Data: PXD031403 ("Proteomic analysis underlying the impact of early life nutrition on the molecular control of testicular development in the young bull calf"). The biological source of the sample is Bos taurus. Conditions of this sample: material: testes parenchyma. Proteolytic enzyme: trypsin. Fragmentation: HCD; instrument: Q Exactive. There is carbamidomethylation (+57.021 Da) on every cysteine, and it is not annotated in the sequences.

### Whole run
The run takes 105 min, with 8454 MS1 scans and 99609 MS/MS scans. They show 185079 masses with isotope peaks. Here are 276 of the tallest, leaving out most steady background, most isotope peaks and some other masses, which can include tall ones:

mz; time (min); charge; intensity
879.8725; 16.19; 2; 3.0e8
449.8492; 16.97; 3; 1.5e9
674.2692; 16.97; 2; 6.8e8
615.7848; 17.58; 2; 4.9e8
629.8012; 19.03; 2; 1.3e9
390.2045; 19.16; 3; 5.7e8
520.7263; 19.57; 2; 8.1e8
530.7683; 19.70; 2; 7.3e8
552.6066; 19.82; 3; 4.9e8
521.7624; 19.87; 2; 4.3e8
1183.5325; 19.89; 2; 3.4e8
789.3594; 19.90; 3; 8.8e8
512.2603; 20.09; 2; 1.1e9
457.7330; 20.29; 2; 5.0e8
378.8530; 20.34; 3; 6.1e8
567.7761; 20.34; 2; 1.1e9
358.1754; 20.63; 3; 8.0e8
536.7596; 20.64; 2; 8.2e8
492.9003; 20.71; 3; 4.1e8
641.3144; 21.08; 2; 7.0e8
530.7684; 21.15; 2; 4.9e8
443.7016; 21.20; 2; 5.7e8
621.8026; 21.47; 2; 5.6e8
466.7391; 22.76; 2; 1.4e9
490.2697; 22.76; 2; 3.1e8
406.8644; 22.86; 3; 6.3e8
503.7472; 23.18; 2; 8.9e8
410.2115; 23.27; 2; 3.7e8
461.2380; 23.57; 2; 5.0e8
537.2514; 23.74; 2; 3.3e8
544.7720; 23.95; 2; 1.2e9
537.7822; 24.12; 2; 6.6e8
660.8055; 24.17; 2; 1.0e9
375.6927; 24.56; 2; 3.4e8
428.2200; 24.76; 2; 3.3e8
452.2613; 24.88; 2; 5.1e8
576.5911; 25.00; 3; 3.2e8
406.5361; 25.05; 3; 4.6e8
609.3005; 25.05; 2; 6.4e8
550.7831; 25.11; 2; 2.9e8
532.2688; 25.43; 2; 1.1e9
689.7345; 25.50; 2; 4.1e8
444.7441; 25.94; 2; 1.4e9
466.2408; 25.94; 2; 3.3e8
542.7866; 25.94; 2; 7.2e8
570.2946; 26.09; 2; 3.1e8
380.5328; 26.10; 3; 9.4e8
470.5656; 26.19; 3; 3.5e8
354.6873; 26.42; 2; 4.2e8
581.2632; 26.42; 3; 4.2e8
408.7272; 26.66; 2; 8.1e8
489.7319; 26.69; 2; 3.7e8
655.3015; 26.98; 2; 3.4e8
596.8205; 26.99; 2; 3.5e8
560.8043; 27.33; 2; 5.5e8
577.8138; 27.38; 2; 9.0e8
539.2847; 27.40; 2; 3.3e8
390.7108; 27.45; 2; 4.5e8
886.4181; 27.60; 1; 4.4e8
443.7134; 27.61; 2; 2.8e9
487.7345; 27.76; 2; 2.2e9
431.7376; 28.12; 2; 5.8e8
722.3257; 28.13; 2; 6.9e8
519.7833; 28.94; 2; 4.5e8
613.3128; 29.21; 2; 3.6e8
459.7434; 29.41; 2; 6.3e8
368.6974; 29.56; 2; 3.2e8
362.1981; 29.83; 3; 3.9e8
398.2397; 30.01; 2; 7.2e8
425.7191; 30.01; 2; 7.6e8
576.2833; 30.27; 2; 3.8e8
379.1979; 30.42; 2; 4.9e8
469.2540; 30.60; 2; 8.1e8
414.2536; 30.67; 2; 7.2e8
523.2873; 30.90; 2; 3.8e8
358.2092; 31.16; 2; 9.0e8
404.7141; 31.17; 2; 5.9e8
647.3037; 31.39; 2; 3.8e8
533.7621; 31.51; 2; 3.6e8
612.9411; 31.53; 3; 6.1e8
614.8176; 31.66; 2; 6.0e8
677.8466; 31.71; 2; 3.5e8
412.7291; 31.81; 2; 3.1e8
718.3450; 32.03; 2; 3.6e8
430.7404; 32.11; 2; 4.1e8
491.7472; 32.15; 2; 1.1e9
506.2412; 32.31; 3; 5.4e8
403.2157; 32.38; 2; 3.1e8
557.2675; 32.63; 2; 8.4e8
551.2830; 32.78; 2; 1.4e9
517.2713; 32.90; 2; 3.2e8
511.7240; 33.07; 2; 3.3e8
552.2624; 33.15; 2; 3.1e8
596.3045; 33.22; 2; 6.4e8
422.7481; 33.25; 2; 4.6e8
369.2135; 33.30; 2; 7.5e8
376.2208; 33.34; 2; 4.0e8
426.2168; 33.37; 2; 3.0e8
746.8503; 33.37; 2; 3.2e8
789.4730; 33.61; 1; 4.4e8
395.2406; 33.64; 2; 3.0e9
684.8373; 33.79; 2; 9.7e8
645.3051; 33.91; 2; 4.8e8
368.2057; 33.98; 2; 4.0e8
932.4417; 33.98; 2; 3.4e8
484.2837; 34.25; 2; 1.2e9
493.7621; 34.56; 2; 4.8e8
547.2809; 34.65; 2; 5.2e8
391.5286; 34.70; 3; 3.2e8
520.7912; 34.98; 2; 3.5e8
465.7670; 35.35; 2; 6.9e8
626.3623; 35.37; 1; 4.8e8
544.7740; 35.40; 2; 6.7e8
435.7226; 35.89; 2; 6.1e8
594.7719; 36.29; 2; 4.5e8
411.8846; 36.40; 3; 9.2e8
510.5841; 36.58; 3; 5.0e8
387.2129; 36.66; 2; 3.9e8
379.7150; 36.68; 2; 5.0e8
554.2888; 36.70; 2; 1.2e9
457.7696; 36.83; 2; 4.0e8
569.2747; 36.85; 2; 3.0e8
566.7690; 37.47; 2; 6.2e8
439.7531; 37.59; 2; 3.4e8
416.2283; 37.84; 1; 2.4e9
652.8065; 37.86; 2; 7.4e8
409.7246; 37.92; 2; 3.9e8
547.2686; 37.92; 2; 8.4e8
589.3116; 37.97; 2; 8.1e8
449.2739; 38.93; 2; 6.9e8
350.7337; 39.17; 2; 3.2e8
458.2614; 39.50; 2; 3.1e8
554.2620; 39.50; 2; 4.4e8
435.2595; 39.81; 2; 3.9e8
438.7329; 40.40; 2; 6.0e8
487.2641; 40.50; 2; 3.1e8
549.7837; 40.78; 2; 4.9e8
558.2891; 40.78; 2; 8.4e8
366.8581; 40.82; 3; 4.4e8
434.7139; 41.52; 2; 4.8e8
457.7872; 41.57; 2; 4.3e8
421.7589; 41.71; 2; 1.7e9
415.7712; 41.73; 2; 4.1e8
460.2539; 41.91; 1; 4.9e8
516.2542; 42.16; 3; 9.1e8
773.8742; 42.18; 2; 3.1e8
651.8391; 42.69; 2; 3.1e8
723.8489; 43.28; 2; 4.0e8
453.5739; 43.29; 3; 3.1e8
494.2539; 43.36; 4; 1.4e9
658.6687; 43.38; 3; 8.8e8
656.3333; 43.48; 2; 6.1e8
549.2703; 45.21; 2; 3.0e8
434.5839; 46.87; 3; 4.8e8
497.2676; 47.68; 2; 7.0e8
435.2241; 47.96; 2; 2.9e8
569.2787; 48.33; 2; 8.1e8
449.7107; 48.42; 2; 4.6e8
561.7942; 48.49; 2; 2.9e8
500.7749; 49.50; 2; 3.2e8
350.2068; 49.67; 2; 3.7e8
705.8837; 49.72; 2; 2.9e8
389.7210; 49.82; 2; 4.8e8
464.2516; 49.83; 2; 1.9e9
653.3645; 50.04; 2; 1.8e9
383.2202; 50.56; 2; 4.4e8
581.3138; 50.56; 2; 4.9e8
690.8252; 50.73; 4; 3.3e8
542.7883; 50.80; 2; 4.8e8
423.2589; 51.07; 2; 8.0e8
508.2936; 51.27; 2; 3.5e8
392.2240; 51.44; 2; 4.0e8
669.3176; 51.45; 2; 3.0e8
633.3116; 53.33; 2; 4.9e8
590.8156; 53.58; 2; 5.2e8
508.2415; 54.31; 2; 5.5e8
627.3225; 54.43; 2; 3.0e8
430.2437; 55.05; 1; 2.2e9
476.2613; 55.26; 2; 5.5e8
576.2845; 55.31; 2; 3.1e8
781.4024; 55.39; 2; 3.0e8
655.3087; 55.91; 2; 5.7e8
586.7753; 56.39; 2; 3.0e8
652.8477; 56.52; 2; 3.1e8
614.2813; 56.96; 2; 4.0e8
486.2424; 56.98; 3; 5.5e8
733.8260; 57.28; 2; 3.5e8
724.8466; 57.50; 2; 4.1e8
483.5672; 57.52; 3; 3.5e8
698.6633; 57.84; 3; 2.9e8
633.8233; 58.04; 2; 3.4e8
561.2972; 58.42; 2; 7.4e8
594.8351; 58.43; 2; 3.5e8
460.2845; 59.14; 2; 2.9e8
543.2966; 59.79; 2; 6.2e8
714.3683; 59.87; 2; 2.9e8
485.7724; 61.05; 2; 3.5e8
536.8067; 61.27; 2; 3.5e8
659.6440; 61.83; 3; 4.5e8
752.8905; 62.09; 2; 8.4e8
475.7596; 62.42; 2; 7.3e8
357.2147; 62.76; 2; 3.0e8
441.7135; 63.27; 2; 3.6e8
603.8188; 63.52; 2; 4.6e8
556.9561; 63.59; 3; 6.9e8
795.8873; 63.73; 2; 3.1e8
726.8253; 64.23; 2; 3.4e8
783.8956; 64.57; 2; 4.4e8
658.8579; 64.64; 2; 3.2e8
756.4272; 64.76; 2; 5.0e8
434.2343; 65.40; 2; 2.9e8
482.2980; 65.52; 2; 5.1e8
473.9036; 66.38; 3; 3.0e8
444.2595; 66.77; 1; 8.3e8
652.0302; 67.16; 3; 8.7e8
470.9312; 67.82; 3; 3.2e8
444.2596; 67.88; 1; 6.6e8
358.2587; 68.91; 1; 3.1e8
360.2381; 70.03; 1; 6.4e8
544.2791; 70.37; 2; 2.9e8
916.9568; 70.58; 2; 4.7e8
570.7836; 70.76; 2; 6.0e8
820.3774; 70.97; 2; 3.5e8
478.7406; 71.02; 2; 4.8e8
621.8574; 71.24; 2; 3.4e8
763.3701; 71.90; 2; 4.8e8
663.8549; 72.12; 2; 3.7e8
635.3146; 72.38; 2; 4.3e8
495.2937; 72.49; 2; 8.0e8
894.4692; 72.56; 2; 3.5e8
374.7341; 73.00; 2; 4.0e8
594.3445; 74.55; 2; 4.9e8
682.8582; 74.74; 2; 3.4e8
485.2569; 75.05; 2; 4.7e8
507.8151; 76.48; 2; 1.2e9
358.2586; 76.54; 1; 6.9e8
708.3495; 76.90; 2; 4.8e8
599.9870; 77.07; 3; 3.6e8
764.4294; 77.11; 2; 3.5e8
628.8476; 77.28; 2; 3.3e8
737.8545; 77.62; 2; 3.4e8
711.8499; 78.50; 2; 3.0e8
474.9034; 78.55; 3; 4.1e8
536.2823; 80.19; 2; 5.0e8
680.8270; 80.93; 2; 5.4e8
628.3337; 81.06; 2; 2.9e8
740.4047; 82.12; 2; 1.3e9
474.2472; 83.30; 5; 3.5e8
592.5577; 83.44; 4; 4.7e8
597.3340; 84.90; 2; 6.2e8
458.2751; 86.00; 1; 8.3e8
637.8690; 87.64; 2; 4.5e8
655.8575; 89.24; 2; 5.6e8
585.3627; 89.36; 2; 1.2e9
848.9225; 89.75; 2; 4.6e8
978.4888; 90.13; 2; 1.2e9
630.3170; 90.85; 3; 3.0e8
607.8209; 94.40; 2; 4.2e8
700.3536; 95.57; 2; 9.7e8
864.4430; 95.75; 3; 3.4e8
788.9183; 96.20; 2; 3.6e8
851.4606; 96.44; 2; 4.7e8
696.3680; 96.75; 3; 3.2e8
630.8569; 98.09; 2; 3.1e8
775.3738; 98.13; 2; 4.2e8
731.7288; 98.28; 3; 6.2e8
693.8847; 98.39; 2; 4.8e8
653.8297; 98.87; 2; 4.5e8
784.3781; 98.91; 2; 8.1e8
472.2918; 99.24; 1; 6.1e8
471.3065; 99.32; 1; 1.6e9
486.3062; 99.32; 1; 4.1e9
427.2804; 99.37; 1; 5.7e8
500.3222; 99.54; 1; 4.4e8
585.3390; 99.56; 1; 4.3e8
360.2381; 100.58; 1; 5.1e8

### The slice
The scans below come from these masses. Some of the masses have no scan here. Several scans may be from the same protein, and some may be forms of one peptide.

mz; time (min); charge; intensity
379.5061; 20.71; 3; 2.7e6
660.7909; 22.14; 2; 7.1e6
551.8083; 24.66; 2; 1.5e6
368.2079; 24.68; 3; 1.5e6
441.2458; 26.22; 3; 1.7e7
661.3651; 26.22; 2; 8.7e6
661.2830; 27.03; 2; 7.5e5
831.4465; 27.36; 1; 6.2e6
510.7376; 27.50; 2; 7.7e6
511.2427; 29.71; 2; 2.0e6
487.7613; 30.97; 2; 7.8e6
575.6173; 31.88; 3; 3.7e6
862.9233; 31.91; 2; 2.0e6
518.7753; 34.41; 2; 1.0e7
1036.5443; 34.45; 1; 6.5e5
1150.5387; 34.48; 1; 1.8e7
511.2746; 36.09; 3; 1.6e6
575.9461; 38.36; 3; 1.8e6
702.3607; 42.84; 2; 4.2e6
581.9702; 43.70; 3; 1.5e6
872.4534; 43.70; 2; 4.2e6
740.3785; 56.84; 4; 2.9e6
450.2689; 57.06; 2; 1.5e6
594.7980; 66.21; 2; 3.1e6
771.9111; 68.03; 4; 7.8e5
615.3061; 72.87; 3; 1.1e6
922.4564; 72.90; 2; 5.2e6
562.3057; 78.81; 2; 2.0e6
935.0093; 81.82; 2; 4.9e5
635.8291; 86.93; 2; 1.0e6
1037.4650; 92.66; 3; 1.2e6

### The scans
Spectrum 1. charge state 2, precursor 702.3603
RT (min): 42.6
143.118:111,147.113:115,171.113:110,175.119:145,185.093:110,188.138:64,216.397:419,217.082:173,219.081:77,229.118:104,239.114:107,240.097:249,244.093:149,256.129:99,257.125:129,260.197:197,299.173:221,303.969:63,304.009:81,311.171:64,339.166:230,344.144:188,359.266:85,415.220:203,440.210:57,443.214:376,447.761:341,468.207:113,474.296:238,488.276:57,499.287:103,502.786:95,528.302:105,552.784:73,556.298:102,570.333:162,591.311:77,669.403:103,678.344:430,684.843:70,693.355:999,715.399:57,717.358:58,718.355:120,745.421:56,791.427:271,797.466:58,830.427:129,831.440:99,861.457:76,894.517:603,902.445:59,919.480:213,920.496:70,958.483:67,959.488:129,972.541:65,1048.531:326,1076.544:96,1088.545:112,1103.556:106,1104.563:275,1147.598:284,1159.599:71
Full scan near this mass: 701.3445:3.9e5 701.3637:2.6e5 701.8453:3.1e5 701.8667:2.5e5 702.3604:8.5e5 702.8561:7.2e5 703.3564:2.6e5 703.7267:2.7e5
Fragment annotation: 175.12 (y1 +R) | 591.31 (y5) | 678.34 (y6 +S) | 791.43 (y7 +L) | 919.48 (y8 +Q) | 1048.53 (y9 +E) | 1147.60 (y10 +V) | 257.13 (b2 +QQ) | 239.11 (b2-H2O) | 240.10 (b2-NH3) | 339.17 (b3-NH3) | 468.21 (b4-NH3) | 693.36 (precursor-H2O^2+)
Ranking: {"QQVEQLSSSLER": "99%"}

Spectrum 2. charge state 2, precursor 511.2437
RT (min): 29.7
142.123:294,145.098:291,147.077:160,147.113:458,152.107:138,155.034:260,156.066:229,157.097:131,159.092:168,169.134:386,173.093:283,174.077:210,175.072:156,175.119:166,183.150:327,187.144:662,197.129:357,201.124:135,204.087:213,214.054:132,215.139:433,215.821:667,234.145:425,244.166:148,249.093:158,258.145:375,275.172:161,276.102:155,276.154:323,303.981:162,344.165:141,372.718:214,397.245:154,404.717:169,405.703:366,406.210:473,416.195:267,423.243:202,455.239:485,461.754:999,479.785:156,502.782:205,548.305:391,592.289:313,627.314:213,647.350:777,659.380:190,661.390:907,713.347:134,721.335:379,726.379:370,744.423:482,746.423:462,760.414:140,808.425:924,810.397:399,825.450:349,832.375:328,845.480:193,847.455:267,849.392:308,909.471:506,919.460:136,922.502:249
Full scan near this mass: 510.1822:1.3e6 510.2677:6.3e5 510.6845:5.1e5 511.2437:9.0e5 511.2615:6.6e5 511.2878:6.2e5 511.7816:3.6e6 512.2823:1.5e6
Fragment annotation: 147.11 (y1 +K) | 275.17 (y2 +Q) | 406.21 (y3 +M) | 592.29 (y4 +W) | 721.34 (y5 +E) | 849.39 (y6 +Q) | 173.09 (b2 +AT) | 258.15 (y2-NH3) | 832.38 (y6-NH3) | 416.20 (y6-H2O^2+) | 145.10 (a2) | 159.09 (W immonium)
Ranking: {"ATQEWMQK": "99%"}

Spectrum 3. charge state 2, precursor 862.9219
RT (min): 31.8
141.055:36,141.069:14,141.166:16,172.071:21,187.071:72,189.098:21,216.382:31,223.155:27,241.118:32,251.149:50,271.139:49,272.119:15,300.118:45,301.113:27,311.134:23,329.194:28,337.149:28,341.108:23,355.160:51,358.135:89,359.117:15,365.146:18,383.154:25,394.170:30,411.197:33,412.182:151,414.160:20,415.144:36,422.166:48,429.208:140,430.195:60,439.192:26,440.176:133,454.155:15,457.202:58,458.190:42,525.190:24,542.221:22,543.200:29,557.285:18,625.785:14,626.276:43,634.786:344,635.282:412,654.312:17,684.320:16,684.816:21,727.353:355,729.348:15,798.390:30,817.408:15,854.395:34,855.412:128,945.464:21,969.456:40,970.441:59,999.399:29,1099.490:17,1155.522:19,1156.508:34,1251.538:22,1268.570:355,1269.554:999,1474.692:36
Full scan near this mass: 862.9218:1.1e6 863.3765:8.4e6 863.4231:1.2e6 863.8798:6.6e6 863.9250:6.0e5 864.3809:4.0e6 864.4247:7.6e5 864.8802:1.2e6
Fragment annotation: 817.41 (y8) | 945.46 (y9 +Q) | 1474.69 (y13) | 251.15 (b2 +HL) | 654.31 (b11^2+) | 729.35 (y7-NH3) | 223.16 (a2) | 854.40 (precursor-NH3^2+)
Ranking: {"HLCQQLQAEQAAAEK": "90%"}

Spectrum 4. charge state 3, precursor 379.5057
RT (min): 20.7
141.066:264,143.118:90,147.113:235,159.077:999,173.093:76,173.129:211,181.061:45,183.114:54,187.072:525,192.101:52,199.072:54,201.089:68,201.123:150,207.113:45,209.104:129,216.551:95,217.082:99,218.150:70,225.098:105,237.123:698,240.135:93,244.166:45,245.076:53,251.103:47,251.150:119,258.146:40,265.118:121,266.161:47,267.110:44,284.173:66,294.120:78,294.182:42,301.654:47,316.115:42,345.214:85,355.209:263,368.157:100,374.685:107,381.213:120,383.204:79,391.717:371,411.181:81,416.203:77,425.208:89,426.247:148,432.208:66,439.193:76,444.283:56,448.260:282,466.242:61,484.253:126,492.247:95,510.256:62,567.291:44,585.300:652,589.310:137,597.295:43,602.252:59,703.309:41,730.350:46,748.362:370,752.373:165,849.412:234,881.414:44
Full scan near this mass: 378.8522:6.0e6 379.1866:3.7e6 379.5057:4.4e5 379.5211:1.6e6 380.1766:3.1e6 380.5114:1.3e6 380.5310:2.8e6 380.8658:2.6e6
Fragment annotation: 147.11 (y1 +K) | 294.18 (y2 +F) | 381.21 (y3 +S) | 510.26 (y4 +E) | 251.15 (b2 +LH) | 411.18 (b3 +C) | 492.25 (y4-H2O)
Ranking: {"LHCESESFK": "90%"}
Probably co-isolated: DAVTYTEHAK (3+), giving 187.07 (b2) | 218.15 (y2) | 355.21 (y3) | 484.25 (y4) | 585.30 (y5) | 748.36 (y6) | 849.41 (y7)

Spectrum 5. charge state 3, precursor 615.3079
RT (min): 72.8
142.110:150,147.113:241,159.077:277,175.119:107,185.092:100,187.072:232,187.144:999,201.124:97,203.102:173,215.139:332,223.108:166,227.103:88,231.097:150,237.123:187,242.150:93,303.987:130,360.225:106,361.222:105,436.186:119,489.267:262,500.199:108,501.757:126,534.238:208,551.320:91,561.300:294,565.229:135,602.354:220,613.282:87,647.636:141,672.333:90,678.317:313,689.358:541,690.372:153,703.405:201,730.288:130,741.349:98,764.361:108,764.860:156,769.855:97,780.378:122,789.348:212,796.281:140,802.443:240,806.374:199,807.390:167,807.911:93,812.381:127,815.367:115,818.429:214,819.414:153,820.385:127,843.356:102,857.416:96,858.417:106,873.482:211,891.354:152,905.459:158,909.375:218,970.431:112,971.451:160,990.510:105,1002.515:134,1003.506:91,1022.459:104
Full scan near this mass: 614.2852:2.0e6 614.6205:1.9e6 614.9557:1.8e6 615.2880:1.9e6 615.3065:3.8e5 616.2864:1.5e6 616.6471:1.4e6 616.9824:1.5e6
Fragment annotation: 175.12 (y1 +R) | 361.22 (y3 +VS) | 561.30 (y5 +AE) | 689.36 (y6 +Q) | 802.44 (y7 +L) | 873.48 (y8 +A) | 231.10 (b2 +TE) | 730.29 (b7) | 237.12 (y4-NH3^2+) | 672.33 (y6-NH3) | 203.10 (a2) | 500.20 (internal PEGSE) | 613.28 (internal PEGSEL)
Ranking: {"TEPEGSELQALQAEVSR": "99%"}
Probably co-isolated: EADEMHTLLQLECEK (3+), giving 147.11 (y1) | 436.19 (y3) | 565.23 (y4) | 678.32 (y5) | 806.37 (y6)

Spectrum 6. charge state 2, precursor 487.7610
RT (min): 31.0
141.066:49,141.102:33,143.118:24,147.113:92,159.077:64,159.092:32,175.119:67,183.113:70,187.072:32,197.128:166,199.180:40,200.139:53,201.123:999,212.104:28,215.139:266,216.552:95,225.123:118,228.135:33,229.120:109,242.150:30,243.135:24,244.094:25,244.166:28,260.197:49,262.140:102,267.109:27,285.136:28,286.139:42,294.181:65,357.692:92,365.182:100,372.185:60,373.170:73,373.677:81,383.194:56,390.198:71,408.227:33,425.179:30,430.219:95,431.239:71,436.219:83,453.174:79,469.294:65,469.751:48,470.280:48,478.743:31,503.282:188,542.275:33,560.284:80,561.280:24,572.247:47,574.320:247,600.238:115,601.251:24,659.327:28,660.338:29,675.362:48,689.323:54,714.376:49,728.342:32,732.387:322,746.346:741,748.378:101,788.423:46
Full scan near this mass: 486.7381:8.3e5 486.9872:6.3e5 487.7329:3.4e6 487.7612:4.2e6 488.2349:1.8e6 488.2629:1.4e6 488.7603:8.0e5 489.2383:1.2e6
Fragment annotation: 147.11 (y1 +K) | 262.14 (y2 +D) | 390.20 (y3 +Q) | 503.28 (y4 +L) | 574.32 (y5 +A) | 675.36 (y6 +T) | 732.39 (y7 +G) | 243.14 (b2 +EL) | 372.19 (y3-H2O) | 373.17 (y3-NH3) | 714.38 (y7-H2O) | 357.69 (y7-H2O^2+) | 225.12 (b2-H2O) | 383.19 (b4-H2O) | 215.14 (a2)
Ranking: {"ELGTALQDK": "99%"}
Probably co-isolated: DLGEEHFK (2+), giving 229.12 (b2) | 286.14 (b3) | 294.18 (y2) | 431.24 (y3) | 560.28 (y4) | 689.32 (y5) | 746.35 (y6)

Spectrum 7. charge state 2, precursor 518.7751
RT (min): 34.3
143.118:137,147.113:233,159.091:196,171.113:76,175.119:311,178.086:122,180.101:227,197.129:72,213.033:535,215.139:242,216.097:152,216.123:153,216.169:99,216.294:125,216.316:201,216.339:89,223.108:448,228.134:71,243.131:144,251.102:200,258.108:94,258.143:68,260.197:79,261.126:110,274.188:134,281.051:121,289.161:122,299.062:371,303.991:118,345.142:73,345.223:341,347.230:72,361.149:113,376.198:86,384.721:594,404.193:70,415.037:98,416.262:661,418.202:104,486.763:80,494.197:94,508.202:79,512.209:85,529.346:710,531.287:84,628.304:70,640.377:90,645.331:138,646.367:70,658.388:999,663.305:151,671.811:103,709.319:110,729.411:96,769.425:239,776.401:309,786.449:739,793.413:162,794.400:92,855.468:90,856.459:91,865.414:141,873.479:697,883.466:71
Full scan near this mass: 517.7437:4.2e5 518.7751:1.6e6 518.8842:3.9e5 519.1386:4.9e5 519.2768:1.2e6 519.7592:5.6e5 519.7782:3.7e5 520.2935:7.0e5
Fragment annotation: 175.12 (y1 +R) | 274.19 (y2 +V) | 345.22 (y3 +A) | 416.26 (y4 +A) | 529.35 (y5 +L) | 658.39 (y6 +E) | 786.45 (y7 +Q) | 873.48 (y8 +S) | 251.10 (b2 +YS) | 508.20 (b4 +QE) | 640.38 (y6-H2O) | 769.43 (y7-NH3) | 384.72 (y7-H2O^2+) | 855.47 (y8-H2O) | 856.46 (y8-NH3) | 361.15 (b3-H2O) | 223.11 (a2) | 143.12 (internal AV-CO) | 171.11 (internal AV) | 215.14 (internal EL-CO) | 216.10 (internal SQ) | 243.13 (internal EL) | 258.11 (internal QE) | 345.14 (internal SQE)
Ranking: {"YSQELAAVR": "99%"}

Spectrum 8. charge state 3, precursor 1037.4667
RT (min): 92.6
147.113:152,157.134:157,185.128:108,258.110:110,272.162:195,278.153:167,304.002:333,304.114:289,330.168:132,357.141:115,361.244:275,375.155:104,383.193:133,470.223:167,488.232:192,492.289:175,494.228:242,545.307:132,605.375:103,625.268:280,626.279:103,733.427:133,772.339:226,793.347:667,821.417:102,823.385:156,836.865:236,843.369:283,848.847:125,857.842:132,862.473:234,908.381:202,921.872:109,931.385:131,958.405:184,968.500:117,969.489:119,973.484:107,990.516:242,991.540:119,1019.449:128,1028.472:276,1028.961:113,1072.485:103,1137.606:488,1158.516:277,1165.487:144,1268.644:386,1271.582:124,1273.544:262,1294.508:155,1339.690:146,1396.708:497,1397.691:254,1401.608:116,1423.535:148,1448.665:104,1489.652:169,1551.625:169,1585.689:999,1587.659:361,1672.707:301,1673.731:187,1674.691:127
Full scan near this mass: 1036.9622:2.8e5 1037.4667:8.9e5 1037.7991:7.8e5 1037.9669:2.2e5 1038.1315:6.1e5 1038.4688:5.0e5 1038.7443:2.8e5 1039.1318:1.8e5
Fragment annotation: 147.11 (y1 +K) | 361.24 (y3 +TL) | 492.29 (y4 +M) | 605.38 (y5 +L) | 733.43 (y6 +Q) | 862.47 (y7 +E) | 990.52 (y8 +Q) | 1137.61 (y9 +F) | 1268.64 (y10 +M) | 1339.69 (y11 +A) | 1396.71 (y12 +G) | 908.38 (b7) | 1165.49 (b9 +QE) | 1294.51 (b10 +E) | 1423.54 (b11 +E) | 1551.63 (b12 +Q) | 857.84 (b13^2+ +Y) | 921.87 (b15^2+ +GA) | 973.48 (y8-NH3) | 1028.96 (y17-H2O^2+) | 848.85 (b13-H2O^2+)
Ranking: {"ERYEDSQQEEEQYGAMFQEQLMTLK": "99%"}
Probably co-isolated: ALSESPSQDSLDAFMSEMK (2+), giving 185.13 (b2) | 272.16 (b3) | 278.15 (y2) | 494.23 (y4) | 625.27 (y5) | 772.34 (y6) | 958.41 (y8) | 1158.52 (y10) | 1273.54 (y11) | 1401.61 (y12) | 1448.67 (b14) | 1585.69 (y14)

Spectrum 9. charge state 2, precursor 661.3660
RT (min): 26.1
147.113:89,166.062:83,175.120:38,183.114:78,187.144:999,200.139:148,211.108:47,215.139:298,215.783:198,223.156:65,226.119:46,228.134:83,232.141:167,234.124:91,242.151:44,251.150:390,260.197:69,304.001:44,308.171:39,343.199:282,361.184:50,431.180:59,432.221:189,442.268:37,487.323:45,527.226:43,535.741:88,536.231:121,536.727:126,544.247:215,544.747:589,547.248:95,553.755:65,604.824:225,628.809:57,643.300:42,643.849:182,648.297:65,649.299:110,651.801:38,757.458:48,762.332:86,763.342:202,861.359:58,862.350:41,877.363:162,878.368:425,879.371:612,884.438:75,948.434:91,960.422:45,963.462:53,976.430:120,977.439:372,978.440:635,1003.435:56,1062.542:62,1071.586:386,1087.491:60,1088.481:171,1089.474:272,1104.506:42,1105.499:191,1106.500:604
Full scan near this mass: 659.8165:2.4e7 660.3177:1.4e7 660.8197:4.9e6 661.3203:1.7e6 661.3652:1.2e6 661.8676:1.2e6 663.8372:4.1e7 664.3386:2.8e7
Fragment annotation: 147.11 (y1 +K) | 260.20 (y2 +L) | 487.32 (y5 +GAV) | 757.46 (y8 +AAQ) | 1071.59 (y11 +GQE) | 604.82 (y12^2+ +H) | 251.15 (b2 +LH) | 308.17 (b3 +G) | 963.46 (b10) | 1062.54 (b11 +V) | 223.16 (a2)
Ranking: {"LHGQEAAQGAVLK": "90%"}
Probably co-isolated: TIQVDNTDAEGR (2+), giving 175.12 (y1) | 215.14 (b2) | 232.14 (y2) | 343.20 (b3) | 361.18 (y3) | 432.22 (y4) | 442.27 (b4) | 547.25 (y5) | 648.30 (y6) | 877.36 (y8) | 976.43 (y9) | 1087.49 (b10)

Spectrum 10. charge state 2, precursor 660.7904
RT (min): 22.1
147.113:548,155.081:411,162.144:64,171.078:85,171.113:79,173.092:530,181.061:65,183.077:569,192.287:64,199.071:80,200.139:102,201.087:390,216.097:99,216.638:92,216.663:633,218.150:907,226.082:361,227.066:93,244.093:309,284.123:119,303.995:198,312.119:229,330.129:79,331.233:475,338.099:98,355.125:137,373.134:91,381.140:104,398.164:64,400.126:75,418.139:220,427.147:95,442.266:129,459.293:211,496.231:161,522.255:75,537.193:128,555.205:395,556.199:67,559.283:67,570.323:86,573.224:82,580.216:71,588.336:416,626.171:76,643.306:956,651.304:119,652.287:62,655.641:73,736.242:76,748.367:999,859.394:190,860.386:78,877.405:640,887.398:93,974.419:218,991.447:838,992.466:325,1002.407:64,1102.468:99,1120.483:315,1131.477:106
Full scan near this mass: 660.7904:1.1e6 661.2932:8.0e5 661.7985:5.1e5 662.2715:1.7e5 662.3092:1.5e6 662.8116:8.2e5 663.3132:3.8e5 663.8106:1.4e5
Fragment annotation: 147.11 (y1 +K) | 218.15 (y2 +A) | 331.23 (y3 +L) | 459.29 (y4 +Q) | 588.34 (y5 +E) | 748.37 (y6 +C) | 877.41 (y7 +E) | 991.45 (y8 +N) | 496.23 (y8^2+) | 1120.48 (y9 +E) | 201.09 (b2 +EA) | 330.13 (b3 +E) | 200.14 (y2-H2O) | 442.27 (y4-NH3) | 570.32 (y5-H2O) | 859.39 (y7-H2O) | 860.39 (y7-NH3) | 974.42 (y8-NH3) | 183.08 (b2-H2O) | 312.12 (b3-H2O) | 427.15 (b4-NH3) | 555.21 (b5-H2O) | 173.09 (a2) | 216.10 (internal EN-CO) | 226.08 (internal EN-H2O) | 244.09 (internal EN) | 355.13 (internal ENE-H2O) | 373.13 (internal ENE) | 400.13 (internal CEQ-H2O) | 418.14 (internal CEQ)
Ranking: {"EAENECEQLAK": "99%"}

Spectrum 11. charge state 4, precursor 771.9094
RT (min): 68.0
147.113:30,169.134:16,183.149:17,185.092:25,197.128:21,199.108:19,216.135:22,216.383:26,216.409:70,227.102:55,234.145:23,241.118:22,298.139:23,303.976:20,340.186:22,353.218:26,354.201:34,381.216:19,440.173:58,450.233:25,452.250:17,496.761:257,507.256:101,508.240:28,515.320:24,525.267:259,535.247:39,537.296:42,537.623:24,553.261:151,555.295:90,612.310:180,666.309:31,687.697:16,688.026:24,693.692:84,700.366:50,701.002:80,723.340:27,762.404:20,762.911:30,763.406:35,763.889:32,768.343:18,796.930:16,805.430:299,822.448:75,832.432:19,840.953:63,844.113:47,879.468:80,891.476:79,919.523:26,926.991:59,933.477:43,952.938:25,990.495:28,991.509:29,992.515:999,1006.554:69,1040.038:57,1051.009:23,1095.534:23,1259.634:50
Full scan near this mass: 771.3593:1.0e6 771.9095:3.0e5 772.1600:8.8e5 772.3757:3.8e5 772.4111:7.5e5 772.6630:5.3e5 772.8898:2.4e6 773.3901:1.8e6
Fragment annotation: 147.11 (y1 +K) | 234.15 (y2 +S) | 515.32 (y5 +PAL) | 700.37 (y14^2+) | 805.43 (y16^2+ +PI) | 537.30 (y16^3+) | 840.95 (y17^2+ +A) | 891.48 (y18^2+ +T) | 926.99 (y19^2+ +A) | 991.51 (y20^2+ +E) | 1040.04 (y21^2+ +P) | 693.69 (y21^3+) | 844.11 (y26^3+) | 216.14 (b2 +SK) | 919.52 (b9) | 1006.55 (b10 +S) | 796.93 (y16-NH3^2+) | 832.43 (y17-NH3^2+) | 199.11 (b2-NH3) | 298.14 (internal PEA) | 340.19 (internal PEL) | 452.25 (internal PPGLS)
Ranking: {"SKPELPPGLSPEATAPITASRPEGGEPALSK": "90%"}

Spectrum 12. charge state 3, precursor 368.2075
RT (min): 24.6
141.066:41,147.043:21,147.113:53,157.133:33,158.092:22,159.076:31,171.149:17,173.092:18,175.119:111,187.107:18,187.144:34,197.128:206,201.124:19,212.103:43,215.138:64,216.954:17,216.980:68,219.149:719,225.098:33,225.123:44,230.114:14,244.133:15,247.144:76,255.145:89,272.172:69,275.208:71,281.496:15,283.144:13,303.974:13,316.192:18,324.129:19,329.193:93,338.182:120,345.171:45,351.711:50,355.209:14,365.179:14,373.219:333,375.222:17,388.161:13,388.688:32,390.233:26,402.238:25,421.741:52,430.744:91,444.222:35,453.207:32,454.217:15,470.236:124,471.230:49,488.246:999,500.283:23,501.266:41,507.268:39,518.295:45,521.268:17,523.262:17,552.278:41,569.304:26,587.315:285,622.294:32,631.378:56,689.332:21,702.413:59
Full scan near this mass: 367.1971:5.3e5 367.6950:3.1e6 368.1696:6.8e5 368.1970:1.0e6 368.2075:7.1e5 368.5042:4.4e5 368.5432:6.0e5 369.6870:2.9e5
Compared with scan 6, this peptide measures about 128.09 Da heavier. The peaks in common include scan 6's y1. Moved by the same mass: that scan's y2 to 390.23 (y3 here), y3 to 518.30 (y4 here), y4 to 631.38 (y5 here), y5 to 702.41 (y6 here).
Fragment annotation: 147.11 (y1 +K) | 275.21 (y2 +K) | 390.23 (y3 +D) | 518.30 (y4 +Q) | 631.38 (y5 +L) | 316.19 (y5^2+) | 702.41 (y6 +A) | 351.71 (y6^2+) | 402.24 (y7^2+ +T) | 430.74 (y8^2+ +G) | 187.11 (y3-NH3^2+) | 500.28 (y4-H2O) | 501.27 (y4-NH3) | 421.74 (y8-H2O^2+) | 225.12 (b2-H2O) | 470.24 (b9-NH3^2+) | 215.14 (a2)
Ranking: {"ELGTALQDKK": "99%"}

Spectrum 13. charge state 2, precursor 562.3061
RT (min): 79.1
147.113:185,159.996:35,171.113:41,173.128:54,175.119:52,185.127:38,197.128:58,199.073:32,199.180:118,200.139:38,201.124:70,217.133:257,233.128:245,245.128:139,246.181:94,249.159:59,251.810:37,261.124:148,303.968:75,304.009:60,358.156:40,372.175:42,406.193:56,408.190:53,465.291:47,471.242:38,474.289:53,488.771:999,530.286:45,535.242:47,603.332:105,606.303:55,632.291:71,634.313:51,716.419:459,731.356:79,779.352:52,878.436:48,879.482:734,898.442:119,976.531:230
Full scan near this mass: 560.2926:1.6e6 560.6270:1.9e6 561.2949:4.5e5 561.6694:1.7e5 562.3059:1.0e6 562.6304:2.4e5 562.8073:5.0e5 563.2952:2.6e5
Fragment annotation: 147.11 (y1 +K) | 246.18 (y2 +V) | 474.29 (y4 +EV) | 603.33 (y5 +E) | 716.42 (y6 +L) | 879.48 (y7 +Y) | 976.53 (y8 +P) | 488.77 (y8^2+) | 245.13 (b2 +FP) | 408.19 (b3 +Y) | 779.35 (b6 +LEE) | 878.44 (b7 +V) | 217.13 (a2) | 233.13 (internal PY-CO) | 261.12 (internal PY) | 372.18 (internal LEE) | 471.24 (internal LEEV) | 535.24 (internal YLEE) | 632.29 (internal PYLEE) | 731.36 (internal PYLEEV)
Ranking: {"FPYLEEVVK": "99%"}

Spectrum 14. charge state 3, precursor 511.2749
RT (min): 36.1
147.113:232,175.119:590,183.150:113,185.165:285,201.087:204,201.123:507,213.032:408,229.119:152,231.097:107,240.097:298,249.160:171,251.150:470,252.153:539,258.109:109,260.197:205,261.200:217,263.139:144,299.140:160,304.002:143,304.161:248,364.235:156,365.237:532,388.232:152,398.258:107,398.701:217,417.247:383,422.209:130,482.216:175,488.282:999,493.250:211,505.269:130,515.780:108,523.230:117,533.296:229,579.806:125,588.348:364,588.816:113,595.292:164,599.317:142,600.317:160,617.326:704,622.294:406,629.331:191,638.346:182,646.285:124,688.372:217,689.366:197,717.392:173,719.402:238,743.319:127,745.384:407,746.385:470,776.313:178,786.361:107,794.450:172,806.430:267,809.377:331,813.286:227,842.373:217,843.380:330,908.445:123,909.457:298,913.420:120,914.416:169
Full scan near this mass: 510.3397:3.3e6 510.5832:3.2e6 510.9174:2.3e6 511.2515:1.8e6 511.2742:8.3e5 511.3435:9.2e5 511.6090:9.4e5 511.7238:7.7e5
Fragment annotation: 147.11 (y1 +K) | 719.40 (y6) | 806.43 (y7 +S) | 588.82 (y10^2+ +EQL) | 638.35 (y11^2+ +V) | 515.78 (y9-NH3^2+) | 579.81 (y10-H2O^2+) | 629.33 (y11-H2O^2+) | 240.10 (b2-NH3) | 595.29 (b5-H2O) | 505.27 (precursor-H2O^3+)
Ranking: {"QQVEQLSSSLERK": "90%"}
Probably co-isolated: VGGHAAEYGAEALER (3+), giving 175.12 (y1) | 304.16 (y2) | 417.25 (y3) | 488.28 (y4) | 493.25 (b6) | 617.33 (y5) | 622.29 (b7) | 745.38 (y7) | 842.37 (b9) | 908.45 (y8)

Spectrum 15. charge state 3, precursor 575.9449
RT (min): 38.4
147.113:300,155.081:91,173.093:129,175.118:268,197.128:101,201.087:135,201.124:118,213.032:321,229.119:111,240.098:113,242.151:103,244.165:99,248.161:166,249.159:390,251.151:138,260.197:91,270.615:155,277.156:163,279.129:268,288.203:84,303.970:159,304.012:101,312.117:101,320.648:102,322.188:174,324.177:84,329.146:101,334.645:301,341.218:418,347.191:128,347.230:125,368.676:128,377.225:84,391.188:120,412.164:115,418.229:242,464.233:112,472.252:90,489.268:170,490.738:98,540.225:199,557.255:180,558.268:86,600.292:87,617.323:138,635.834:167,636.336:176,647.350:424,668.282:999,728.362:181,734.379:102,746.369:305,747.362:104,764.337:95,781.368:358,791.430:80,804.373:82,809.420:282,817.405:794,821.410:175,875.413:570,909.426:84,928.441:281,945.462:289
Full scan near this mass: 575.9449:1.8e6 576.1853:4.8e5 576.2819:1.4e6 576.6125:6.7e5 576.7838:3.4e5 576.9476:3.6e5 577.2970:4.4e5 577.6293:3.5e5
Relative to scan 3, the neutral mass is about 0.98 Da heavier. Shared peaks include that scan's b2, y8 and y9.
Fragment annotation: 147.11 (y1 +K) | 347.19 (y3 +AE) | 418.23 (y4 +A) | 489.27 (y5 +A) | 617.32 (y6 +Q) | 746.37 (y7 +E) | 817.41 (y8 +A) | 945.46 (y9 +Q) | 251.15 (b2 +HL) | 540.23 (b4 +CQ(deam)) | 270.62 (b4^2+) | 668.28 (b5 +Q) | 334.65 (b5^2+) | 781.37 (b6 +L) | 391.19 (b6^2+) | 909.43 (b7 +Q) | 490.74 (b8^2+ +A) | 600.29 (y6-NH3) | 728.36 (y7-H2O) | 928.44 (y9-NH3) | 464.23 (y9-H2O^2+) | 764.34 (b6-NH3) | 173.09 (internal AE-CO) | 201.09 (internal AE) | 242.15 (internal QL) | 329.15 (internal QAE)
Ranking: {"HLCQ(deam)QLQAEQAAAEK": "95%"}

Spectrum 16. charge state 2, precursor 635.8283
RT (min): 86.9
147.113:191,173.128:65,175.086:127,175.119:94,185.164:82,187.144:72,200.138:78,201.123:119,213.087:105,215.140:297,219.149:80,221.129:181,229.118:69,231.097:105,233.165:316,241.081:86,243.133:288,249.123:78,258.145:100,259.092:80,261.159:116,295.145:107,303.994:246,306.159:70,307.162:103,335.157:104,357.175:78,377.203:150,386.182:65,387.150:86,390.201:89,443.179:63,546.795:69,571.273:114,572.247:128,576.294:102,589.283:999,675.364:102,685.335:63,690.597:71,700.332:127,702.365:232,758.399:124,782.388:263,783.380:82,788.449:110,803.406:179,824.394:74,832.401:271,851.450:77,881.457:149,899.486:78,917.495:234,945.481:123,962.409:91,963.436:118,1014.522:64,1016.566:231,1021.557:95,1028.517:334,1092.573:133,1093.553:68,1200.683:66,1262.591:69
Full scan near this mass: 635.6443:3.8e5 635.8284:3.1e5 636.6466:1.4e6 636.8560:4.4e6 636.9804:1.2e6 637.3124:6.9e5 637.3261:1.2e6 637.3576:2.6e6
Fragment annotation: 147.11 (y1 +K) | 782.39 (y6) | 881.46 (y7 +V) | 1028.52 (y8 +F) | 243.13 (b2 +LE) | 390.20 (b3 +F) | 258.15 (y2-NH3) | 215.14 (a2)
Ranking: {"LEFVCSFLQK": "90%"}
Probably co-isolated: LFTFHADICTLPDTEK (3+), giving 261.16 (b2) | 377.20 (y3) | 589.28 (y5) | 702.37 (y6) | 832.40 (b7) | 945.48 (b8) | 1262.59 (y11)

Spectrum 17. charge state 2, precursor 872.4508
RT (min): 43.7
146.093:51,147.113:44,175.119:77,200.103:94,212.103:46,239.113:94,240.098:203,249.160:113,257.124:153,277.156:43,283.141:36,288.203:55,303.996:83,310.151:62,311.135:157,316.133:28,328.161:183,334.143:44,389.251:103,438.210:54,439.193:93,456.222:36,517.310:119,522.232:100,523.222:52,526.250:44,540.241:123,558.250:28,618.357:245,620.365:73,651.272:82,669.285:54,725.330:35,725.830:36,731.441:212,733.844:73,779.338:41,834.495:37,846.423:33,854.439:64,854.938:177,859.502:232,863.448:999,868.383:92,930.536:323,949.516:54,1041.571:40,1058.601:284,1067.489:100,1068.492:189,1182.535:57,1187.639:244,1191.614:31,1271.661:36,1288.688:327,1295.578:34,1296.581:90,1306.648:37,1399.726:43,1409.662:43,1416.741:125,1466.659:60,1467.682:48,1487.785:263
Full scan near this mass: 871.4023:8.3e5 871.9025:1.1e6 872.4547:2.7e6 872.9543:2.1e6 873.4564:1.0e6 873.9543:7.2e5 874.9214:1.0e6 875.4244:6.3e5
Fragment annotation: 175.12 (y1 +R) | 288.20 (y2 +L) | 389.25 (y3 +T) | 517.31 (y4 +Q) | 618.36 (y5 +T) | 731.44 (y6 +L) | 859.50 (y7 +Q) | 930.54 (y8 +A) | 1058.60 (y9 +Q) | 1187.64 (y10 +E) | 1288.69 (y11 +T) | 1416.74 (y12 +Q) | 1487.79 (y13 +A) | 257.12 (b2 +QQ) | 328.16 (b3 +A) | 456.22 (b4 +Q) | 1041.57 (y9-NH3) | 1271.66 (y11-NH3) | 1399.73 (y12-NH3) | 239.11 (b2-H2O) | 240.10 (b2-NH3) | 310.15 (b3-H2O) | 311.14 (b3-NH3) | 438.21 (b4-H2O) | 439.19 (b4-NH3) | 540.24 (b5-NH3) | 669.29 (b6-NH3) | 868.38 (b8-NH3) | 863.45 (precursor-H2O^2+) | 200.10 (internal QA)
Ranking: {"QQAQTEQAQLTQTLR": "99%"}

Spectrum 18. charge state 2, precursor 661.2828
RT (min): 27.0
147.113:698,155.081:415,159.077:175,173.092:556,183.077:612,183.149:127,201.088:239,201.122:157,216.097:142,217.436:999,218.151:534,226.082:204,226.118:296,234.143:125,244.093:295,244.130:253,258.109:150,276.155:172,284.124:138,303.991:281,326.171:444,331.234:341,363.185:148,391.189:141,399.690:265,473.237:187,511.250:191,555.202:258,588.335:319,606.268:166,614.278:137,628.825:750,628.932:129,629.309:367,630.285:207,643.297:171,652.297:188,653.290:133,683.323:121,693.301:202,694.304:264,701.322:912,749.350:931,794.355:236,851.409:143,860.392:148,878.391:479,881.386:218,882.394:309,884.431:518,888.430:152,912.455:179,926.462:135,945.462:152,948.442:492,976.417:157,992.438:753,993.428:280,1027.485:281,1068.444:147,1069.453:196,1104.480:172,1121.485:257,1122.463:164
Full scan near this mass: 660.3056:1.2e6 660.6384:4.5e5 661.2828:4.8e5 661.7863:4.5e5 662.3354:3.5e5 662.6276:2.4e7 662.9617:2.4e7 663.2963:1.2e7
Relative to scan 10, this peptide measures about 0.98 Da heavier. The peaks in common include scan 10's b2, y1, y2 and y3. Shifted by that mass: scan 10's y6 to 749.35, y7 to 878.39, y8 to 992.44, y9 to 1121.49.
Fragment annotation: 147.11 (y1 +K) | 218.15 (y2 +A) | 331.23 (y3 +L) | 749.35 (y6 +CEQ(deam)) | 878.39 (y7 +E) | 992.44 (y8 +N) | 1121.49 (y9 +E) | 201.09 (b2 +EA) | 201.12 (y2-NH3) | 860.39 (y7-H2O) | 183.08 (b2-H2O) | 555.20 (b5-H2O) | 173.09 (a2)
Ranking: {"EAENECEQ(deam)LAK": "98%"}

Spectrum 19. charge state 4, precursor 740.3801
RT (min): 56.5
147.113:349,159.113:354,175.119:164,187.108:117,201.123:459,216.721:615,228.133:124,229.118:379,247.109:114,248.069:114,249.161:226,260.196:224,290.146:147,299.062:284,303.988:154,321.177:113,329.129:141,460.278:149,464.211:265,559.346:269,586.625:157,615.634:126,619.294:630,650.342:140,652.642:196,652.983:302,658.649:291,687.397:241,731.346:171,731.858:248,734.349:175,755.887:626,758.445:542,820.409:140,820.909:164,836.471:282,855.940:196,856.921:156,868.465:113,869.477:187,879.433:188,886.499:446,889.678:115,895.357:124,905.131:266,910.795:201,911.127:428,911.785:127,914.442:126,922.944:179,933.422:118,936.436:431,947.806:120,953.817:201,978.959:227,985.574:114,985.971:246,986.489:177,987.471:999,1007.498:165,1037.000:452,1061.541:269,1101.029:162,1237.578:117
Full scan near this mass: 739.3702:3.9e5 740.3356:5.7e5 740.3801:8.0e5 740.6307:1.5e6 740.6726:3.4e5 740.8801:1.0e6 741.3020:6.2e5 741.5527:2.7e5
Fragment annotation: 147.11 (y1 +K) | 260.20 (y2 +L) | 460.28 (y4 +AE) | 559.35 (y5 +V) | 687.40 (y6 +Q) | 758.45 (y7 +A) | 886.50 (y8 +Q) | 985.57 (y9 +V) | 1007.50 (y18^2+) | 910.80 (y24^3+) | 953.82 (y25^3+ +E) | 229.12 (b2 +VE) | 879.43 (b15^2+) | 586.63 (b15^3+) | 922.94 (b16^2+ +S) | 615.63 (b16^3+) | 987.47 (b17^2+ +E) | 658.65 (b17^3+) | 1037.00 (b18^2+ +V) | 1101.03 (b19^2+ +Q) | 734.35 (b19^3+) | 869.48 (y8-NH3) | 914.44 (b16-NH3^2+) | 978.96 (b17-NH3^2+) | 201.12 (a2) | 228.13 (internal VQ) | 911.13 (y24^3+ M+1)
Ranking: {"VEELHTHVEAARQEQSEVQAQVAELK": "99%"}

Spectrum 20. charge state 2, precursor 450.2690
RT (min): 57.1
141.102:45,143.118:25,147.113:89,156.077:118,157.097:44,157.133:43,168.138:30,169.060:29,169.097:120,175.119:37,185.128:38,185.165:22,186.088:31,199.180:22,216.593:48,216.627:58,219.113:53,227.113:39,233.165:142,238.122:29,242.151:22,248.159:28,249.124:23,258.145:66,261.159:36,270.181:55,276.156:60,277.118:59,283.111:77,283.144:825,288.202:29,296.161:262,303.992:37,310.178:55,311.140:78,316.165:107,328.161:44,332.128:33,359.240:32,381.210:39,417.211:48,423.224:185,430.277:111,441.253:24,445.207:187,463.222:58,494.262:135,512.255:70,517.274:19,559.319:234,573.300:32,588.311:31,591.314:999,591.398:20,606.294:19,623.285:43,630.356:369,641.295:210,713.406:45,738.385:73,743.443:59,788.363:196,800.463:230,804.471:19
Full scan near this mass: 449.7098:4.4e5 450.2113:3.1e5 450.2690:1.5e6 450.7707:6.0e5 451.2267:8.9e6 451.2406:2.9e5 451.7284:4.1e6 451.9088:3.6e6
Fragment annotation: 288.20 (y2 +RL) | 359.24 (y3 +A) | 430.28 (y4 +A) | 559.32 (y5 +E) | 630.36 (y6 +A) | 743.44 (y7 +L) | 800.46 (y8 +G) | 157.10 (b2 +VG) | 270.18 (b3 +L)
Ranking: {"VGLAEAARL": "99%"}

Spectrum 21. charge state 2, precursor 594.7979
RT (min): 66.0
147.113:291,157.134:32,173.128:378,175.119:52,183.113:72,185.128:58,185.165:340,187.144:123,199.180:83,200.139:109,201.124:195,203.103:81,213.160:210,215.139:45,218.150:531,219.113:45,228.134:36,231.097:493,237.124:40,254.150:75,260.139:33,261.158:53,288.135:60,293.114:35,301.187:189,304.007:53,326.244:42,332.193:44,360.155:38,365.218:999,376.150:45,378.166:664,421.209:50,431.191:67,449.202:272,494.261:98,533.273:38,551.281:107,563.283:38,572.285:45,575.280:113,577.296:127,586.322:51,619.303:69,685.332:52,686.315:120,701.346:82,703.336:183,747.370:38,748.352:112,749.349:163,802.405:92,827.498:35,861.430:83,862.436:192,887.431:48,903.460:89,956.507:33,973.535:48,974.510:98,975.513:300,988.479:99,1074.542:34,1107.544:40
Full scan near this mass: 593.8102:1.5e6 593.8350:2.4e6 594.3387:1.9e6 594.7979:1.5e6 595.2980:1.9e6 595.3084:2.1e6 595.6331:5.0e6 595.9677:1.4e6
Fragment annotation: 147.11 (y1 +K) | 301.19 (y3 +PG) | 586.32 (y6 +GLD) | 701.35 (y7 +D) | 887.43 (y8 +W) | 988.48 (y9 +T) | 551.28 (y10^2+ +I) | 201.12 (b2 +SI) | 183.11 (b2-H2O) | 173.13 (a2)
Ranking: {"SITWDGLDPGK": "99%"}

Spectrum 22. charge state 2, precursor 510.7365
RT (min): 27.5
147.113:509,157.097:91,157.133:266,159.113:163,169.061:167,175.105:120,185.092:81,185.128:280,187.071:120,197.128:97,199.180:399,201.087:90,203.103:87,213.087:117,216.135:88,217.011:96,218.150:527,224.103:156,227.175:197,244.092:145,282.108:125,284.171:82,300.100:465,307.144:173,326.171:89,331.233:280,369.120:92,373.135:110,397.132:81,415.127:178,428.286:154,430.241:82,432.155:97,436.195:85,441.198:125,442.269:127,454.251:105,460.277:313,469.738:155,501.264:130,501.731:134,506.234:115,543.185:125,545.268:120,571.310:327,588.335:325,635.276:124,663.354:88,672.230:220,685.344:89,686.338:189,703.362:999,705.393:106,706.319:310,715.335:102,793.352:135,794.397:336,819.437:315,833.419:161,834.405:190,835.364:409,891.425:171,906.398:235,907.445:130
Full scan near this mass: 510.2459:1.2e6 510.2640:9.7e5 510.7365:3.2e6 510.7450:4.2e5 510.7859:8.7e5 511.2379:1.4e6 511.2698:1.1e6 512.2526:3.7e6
Fragment annotation: 147.11 (y1 +K) | 218.15 (y2 +A) | 331.23 (y3 +L) | 460.28 (y4 +E) | 588.34 (y5 +Q) | 703.36 (y6 +D) | 834.41 (y7 +M) | 891.43 (y8 +G) | 187.07 (b2 +EG) | 442.27 (y4-H2O) | 571.31 (y5-NH3) | 686.34 (y6-NH3) | 169.06 (b2-H2O) | 300.10 (b3-H2O) | 415.13 (b4-H2O) | 543.19 (b5-H2O) | 672.23 (b6-H2O) | 501.73 (precursor-H2O^2+) | 157.13 (internal LA-CO) | 185.13 (internal LA) | 244.09 (internal DQ) | 373.14 (internal DQE) | 432.16 (internal GMDQ)
Ranking: {"EGMDQELAK": "99%"}

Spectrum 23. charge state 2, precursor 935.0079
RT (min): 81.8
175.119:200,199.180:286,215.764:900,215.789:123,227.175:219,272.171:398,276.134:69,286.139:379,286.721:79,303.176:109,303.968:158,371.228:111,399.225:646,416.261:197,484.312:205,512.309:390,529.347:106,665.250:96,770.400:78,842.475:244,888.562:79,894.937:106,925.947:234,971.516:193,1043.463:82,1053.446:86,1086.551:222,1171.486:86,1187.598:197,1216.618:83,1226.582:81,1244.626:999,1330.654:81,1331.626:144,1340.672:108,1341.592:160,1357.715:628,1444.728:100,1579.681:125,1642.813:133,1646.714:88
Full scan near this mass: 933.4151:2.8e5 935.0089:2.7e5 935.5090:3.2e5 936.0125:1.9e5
Fragment annotation: 175.12 (y1 +R) | 303.18 (y2 +Q) | 416.26 (y3 +L) | 529.35 (y4 +I) | 842.48 (y7 +GQQ) | 971.52 (y8 +E) | 1086.55 (y9 +D) | 1187.60 (y10 +T) | 1244.63 (y11 +G) | 1357.72 (y12 +L) | 1642.81 (y15 +DGI) | 227.18 (b2 +II) | 399.23 (b4 +DG) | 512.31 (b5 +I) | 1340.67 (b13) | 199.18 (a2) | 371.23 (a4) | 484.31 (a5) | 286.14 (internal IDG)
Ranking: {"IIDGILGTDEGQQILQR": "99%"}

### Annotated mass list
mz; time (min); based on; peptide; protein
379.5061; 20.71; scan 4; LHCESESFK; POLR2H
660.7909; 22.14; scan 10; EAENECEQLAK; NUMA1
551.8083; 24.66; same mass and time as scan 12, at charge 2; ELGTALQDKK; NUMA1
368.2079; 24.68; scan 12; ELGTALQDKK; NUMA1
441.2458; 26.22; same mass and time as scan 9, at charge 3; LHGQEAAQGAVLK; NUMA1
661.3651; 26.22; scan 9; LHGQEAAQGAVLK; NUMA1
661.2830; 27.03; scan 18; EAENECEQ(deam)LAK; NUMA1
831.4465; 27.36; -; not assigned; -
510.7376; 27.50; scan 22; EGMDQELAK; NUMA1
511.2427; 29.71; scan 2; ATQEWMQK; NUMA1
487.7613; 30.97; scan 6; ELGTALQDK; NUMA1
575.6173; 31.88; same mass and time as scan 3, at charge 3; HLCQQLQAEQAAAEK; NUMA1
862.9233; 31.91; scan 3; HLCQQLQAEQAAAEK; NUMA1
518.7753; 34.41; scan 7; YSQELAAVR; NUMA1
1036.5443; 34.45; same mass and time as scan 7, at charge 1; YSQELAAVR; NUMA1
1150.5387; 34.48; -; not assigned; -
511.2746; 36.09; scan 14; QQVEQLSSSLERK; NUMA1
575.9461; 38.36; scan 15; HLCQ(deam)QLQAEQAAAEK; NUMA1
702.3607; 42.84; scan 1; QQVEQLSSSLER; NUMA1
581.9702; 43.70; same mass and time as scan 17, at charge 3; QQAQTEQAQLTQTLR; NUMA1
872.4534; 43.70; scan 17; QQAQTEQAQLTQTLR; NUMA1
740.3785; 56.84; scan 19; VEELHTHVEAARQEQSEVQAQVAELK; NUMA1
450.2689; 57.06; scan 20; VGLAEAARL; CTSD
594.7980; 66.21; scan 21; SITWDGLDPGK; PEBP1
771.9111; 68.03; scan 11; SKPELPPGLSPEATAPITASRPEGGEPALSK; PYM1
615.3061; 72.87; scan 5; TEPEGSELQALQAEVSR; NUMA1
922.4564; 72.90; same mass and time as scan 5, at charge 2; TEPEGSELQALQAEVSR; NUMA1
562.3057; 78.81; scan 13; FPYLEEVVK; DNASE2
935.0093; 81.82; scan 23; IIDGILGTDEGQQILQR; NUMA1
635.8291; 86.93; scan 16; LEFVCSFLQK; NUMA1
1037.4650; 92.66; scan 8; ERYEDSQQEEEQYGAMFQEQLMTLK; NUMA1

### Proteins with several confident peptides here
- Scans 1, 2, 3, 5, 6, 7, 8, 9, 10, 12, 14, 15, 16, 17, 18, 19, 22 and 23: 16 peptides of Nuclear mitotic apparatus protein 1 (NUMA1, A0ABI0P0E9). These scans cover residues 39-55, 61-70, 350-357, 364-373, 525-539, 550-562, 651-676, 797-807, 814-838, 1059-1080, 1114-1130, 1364-1378 and 1475-1483 of its 2114 residues.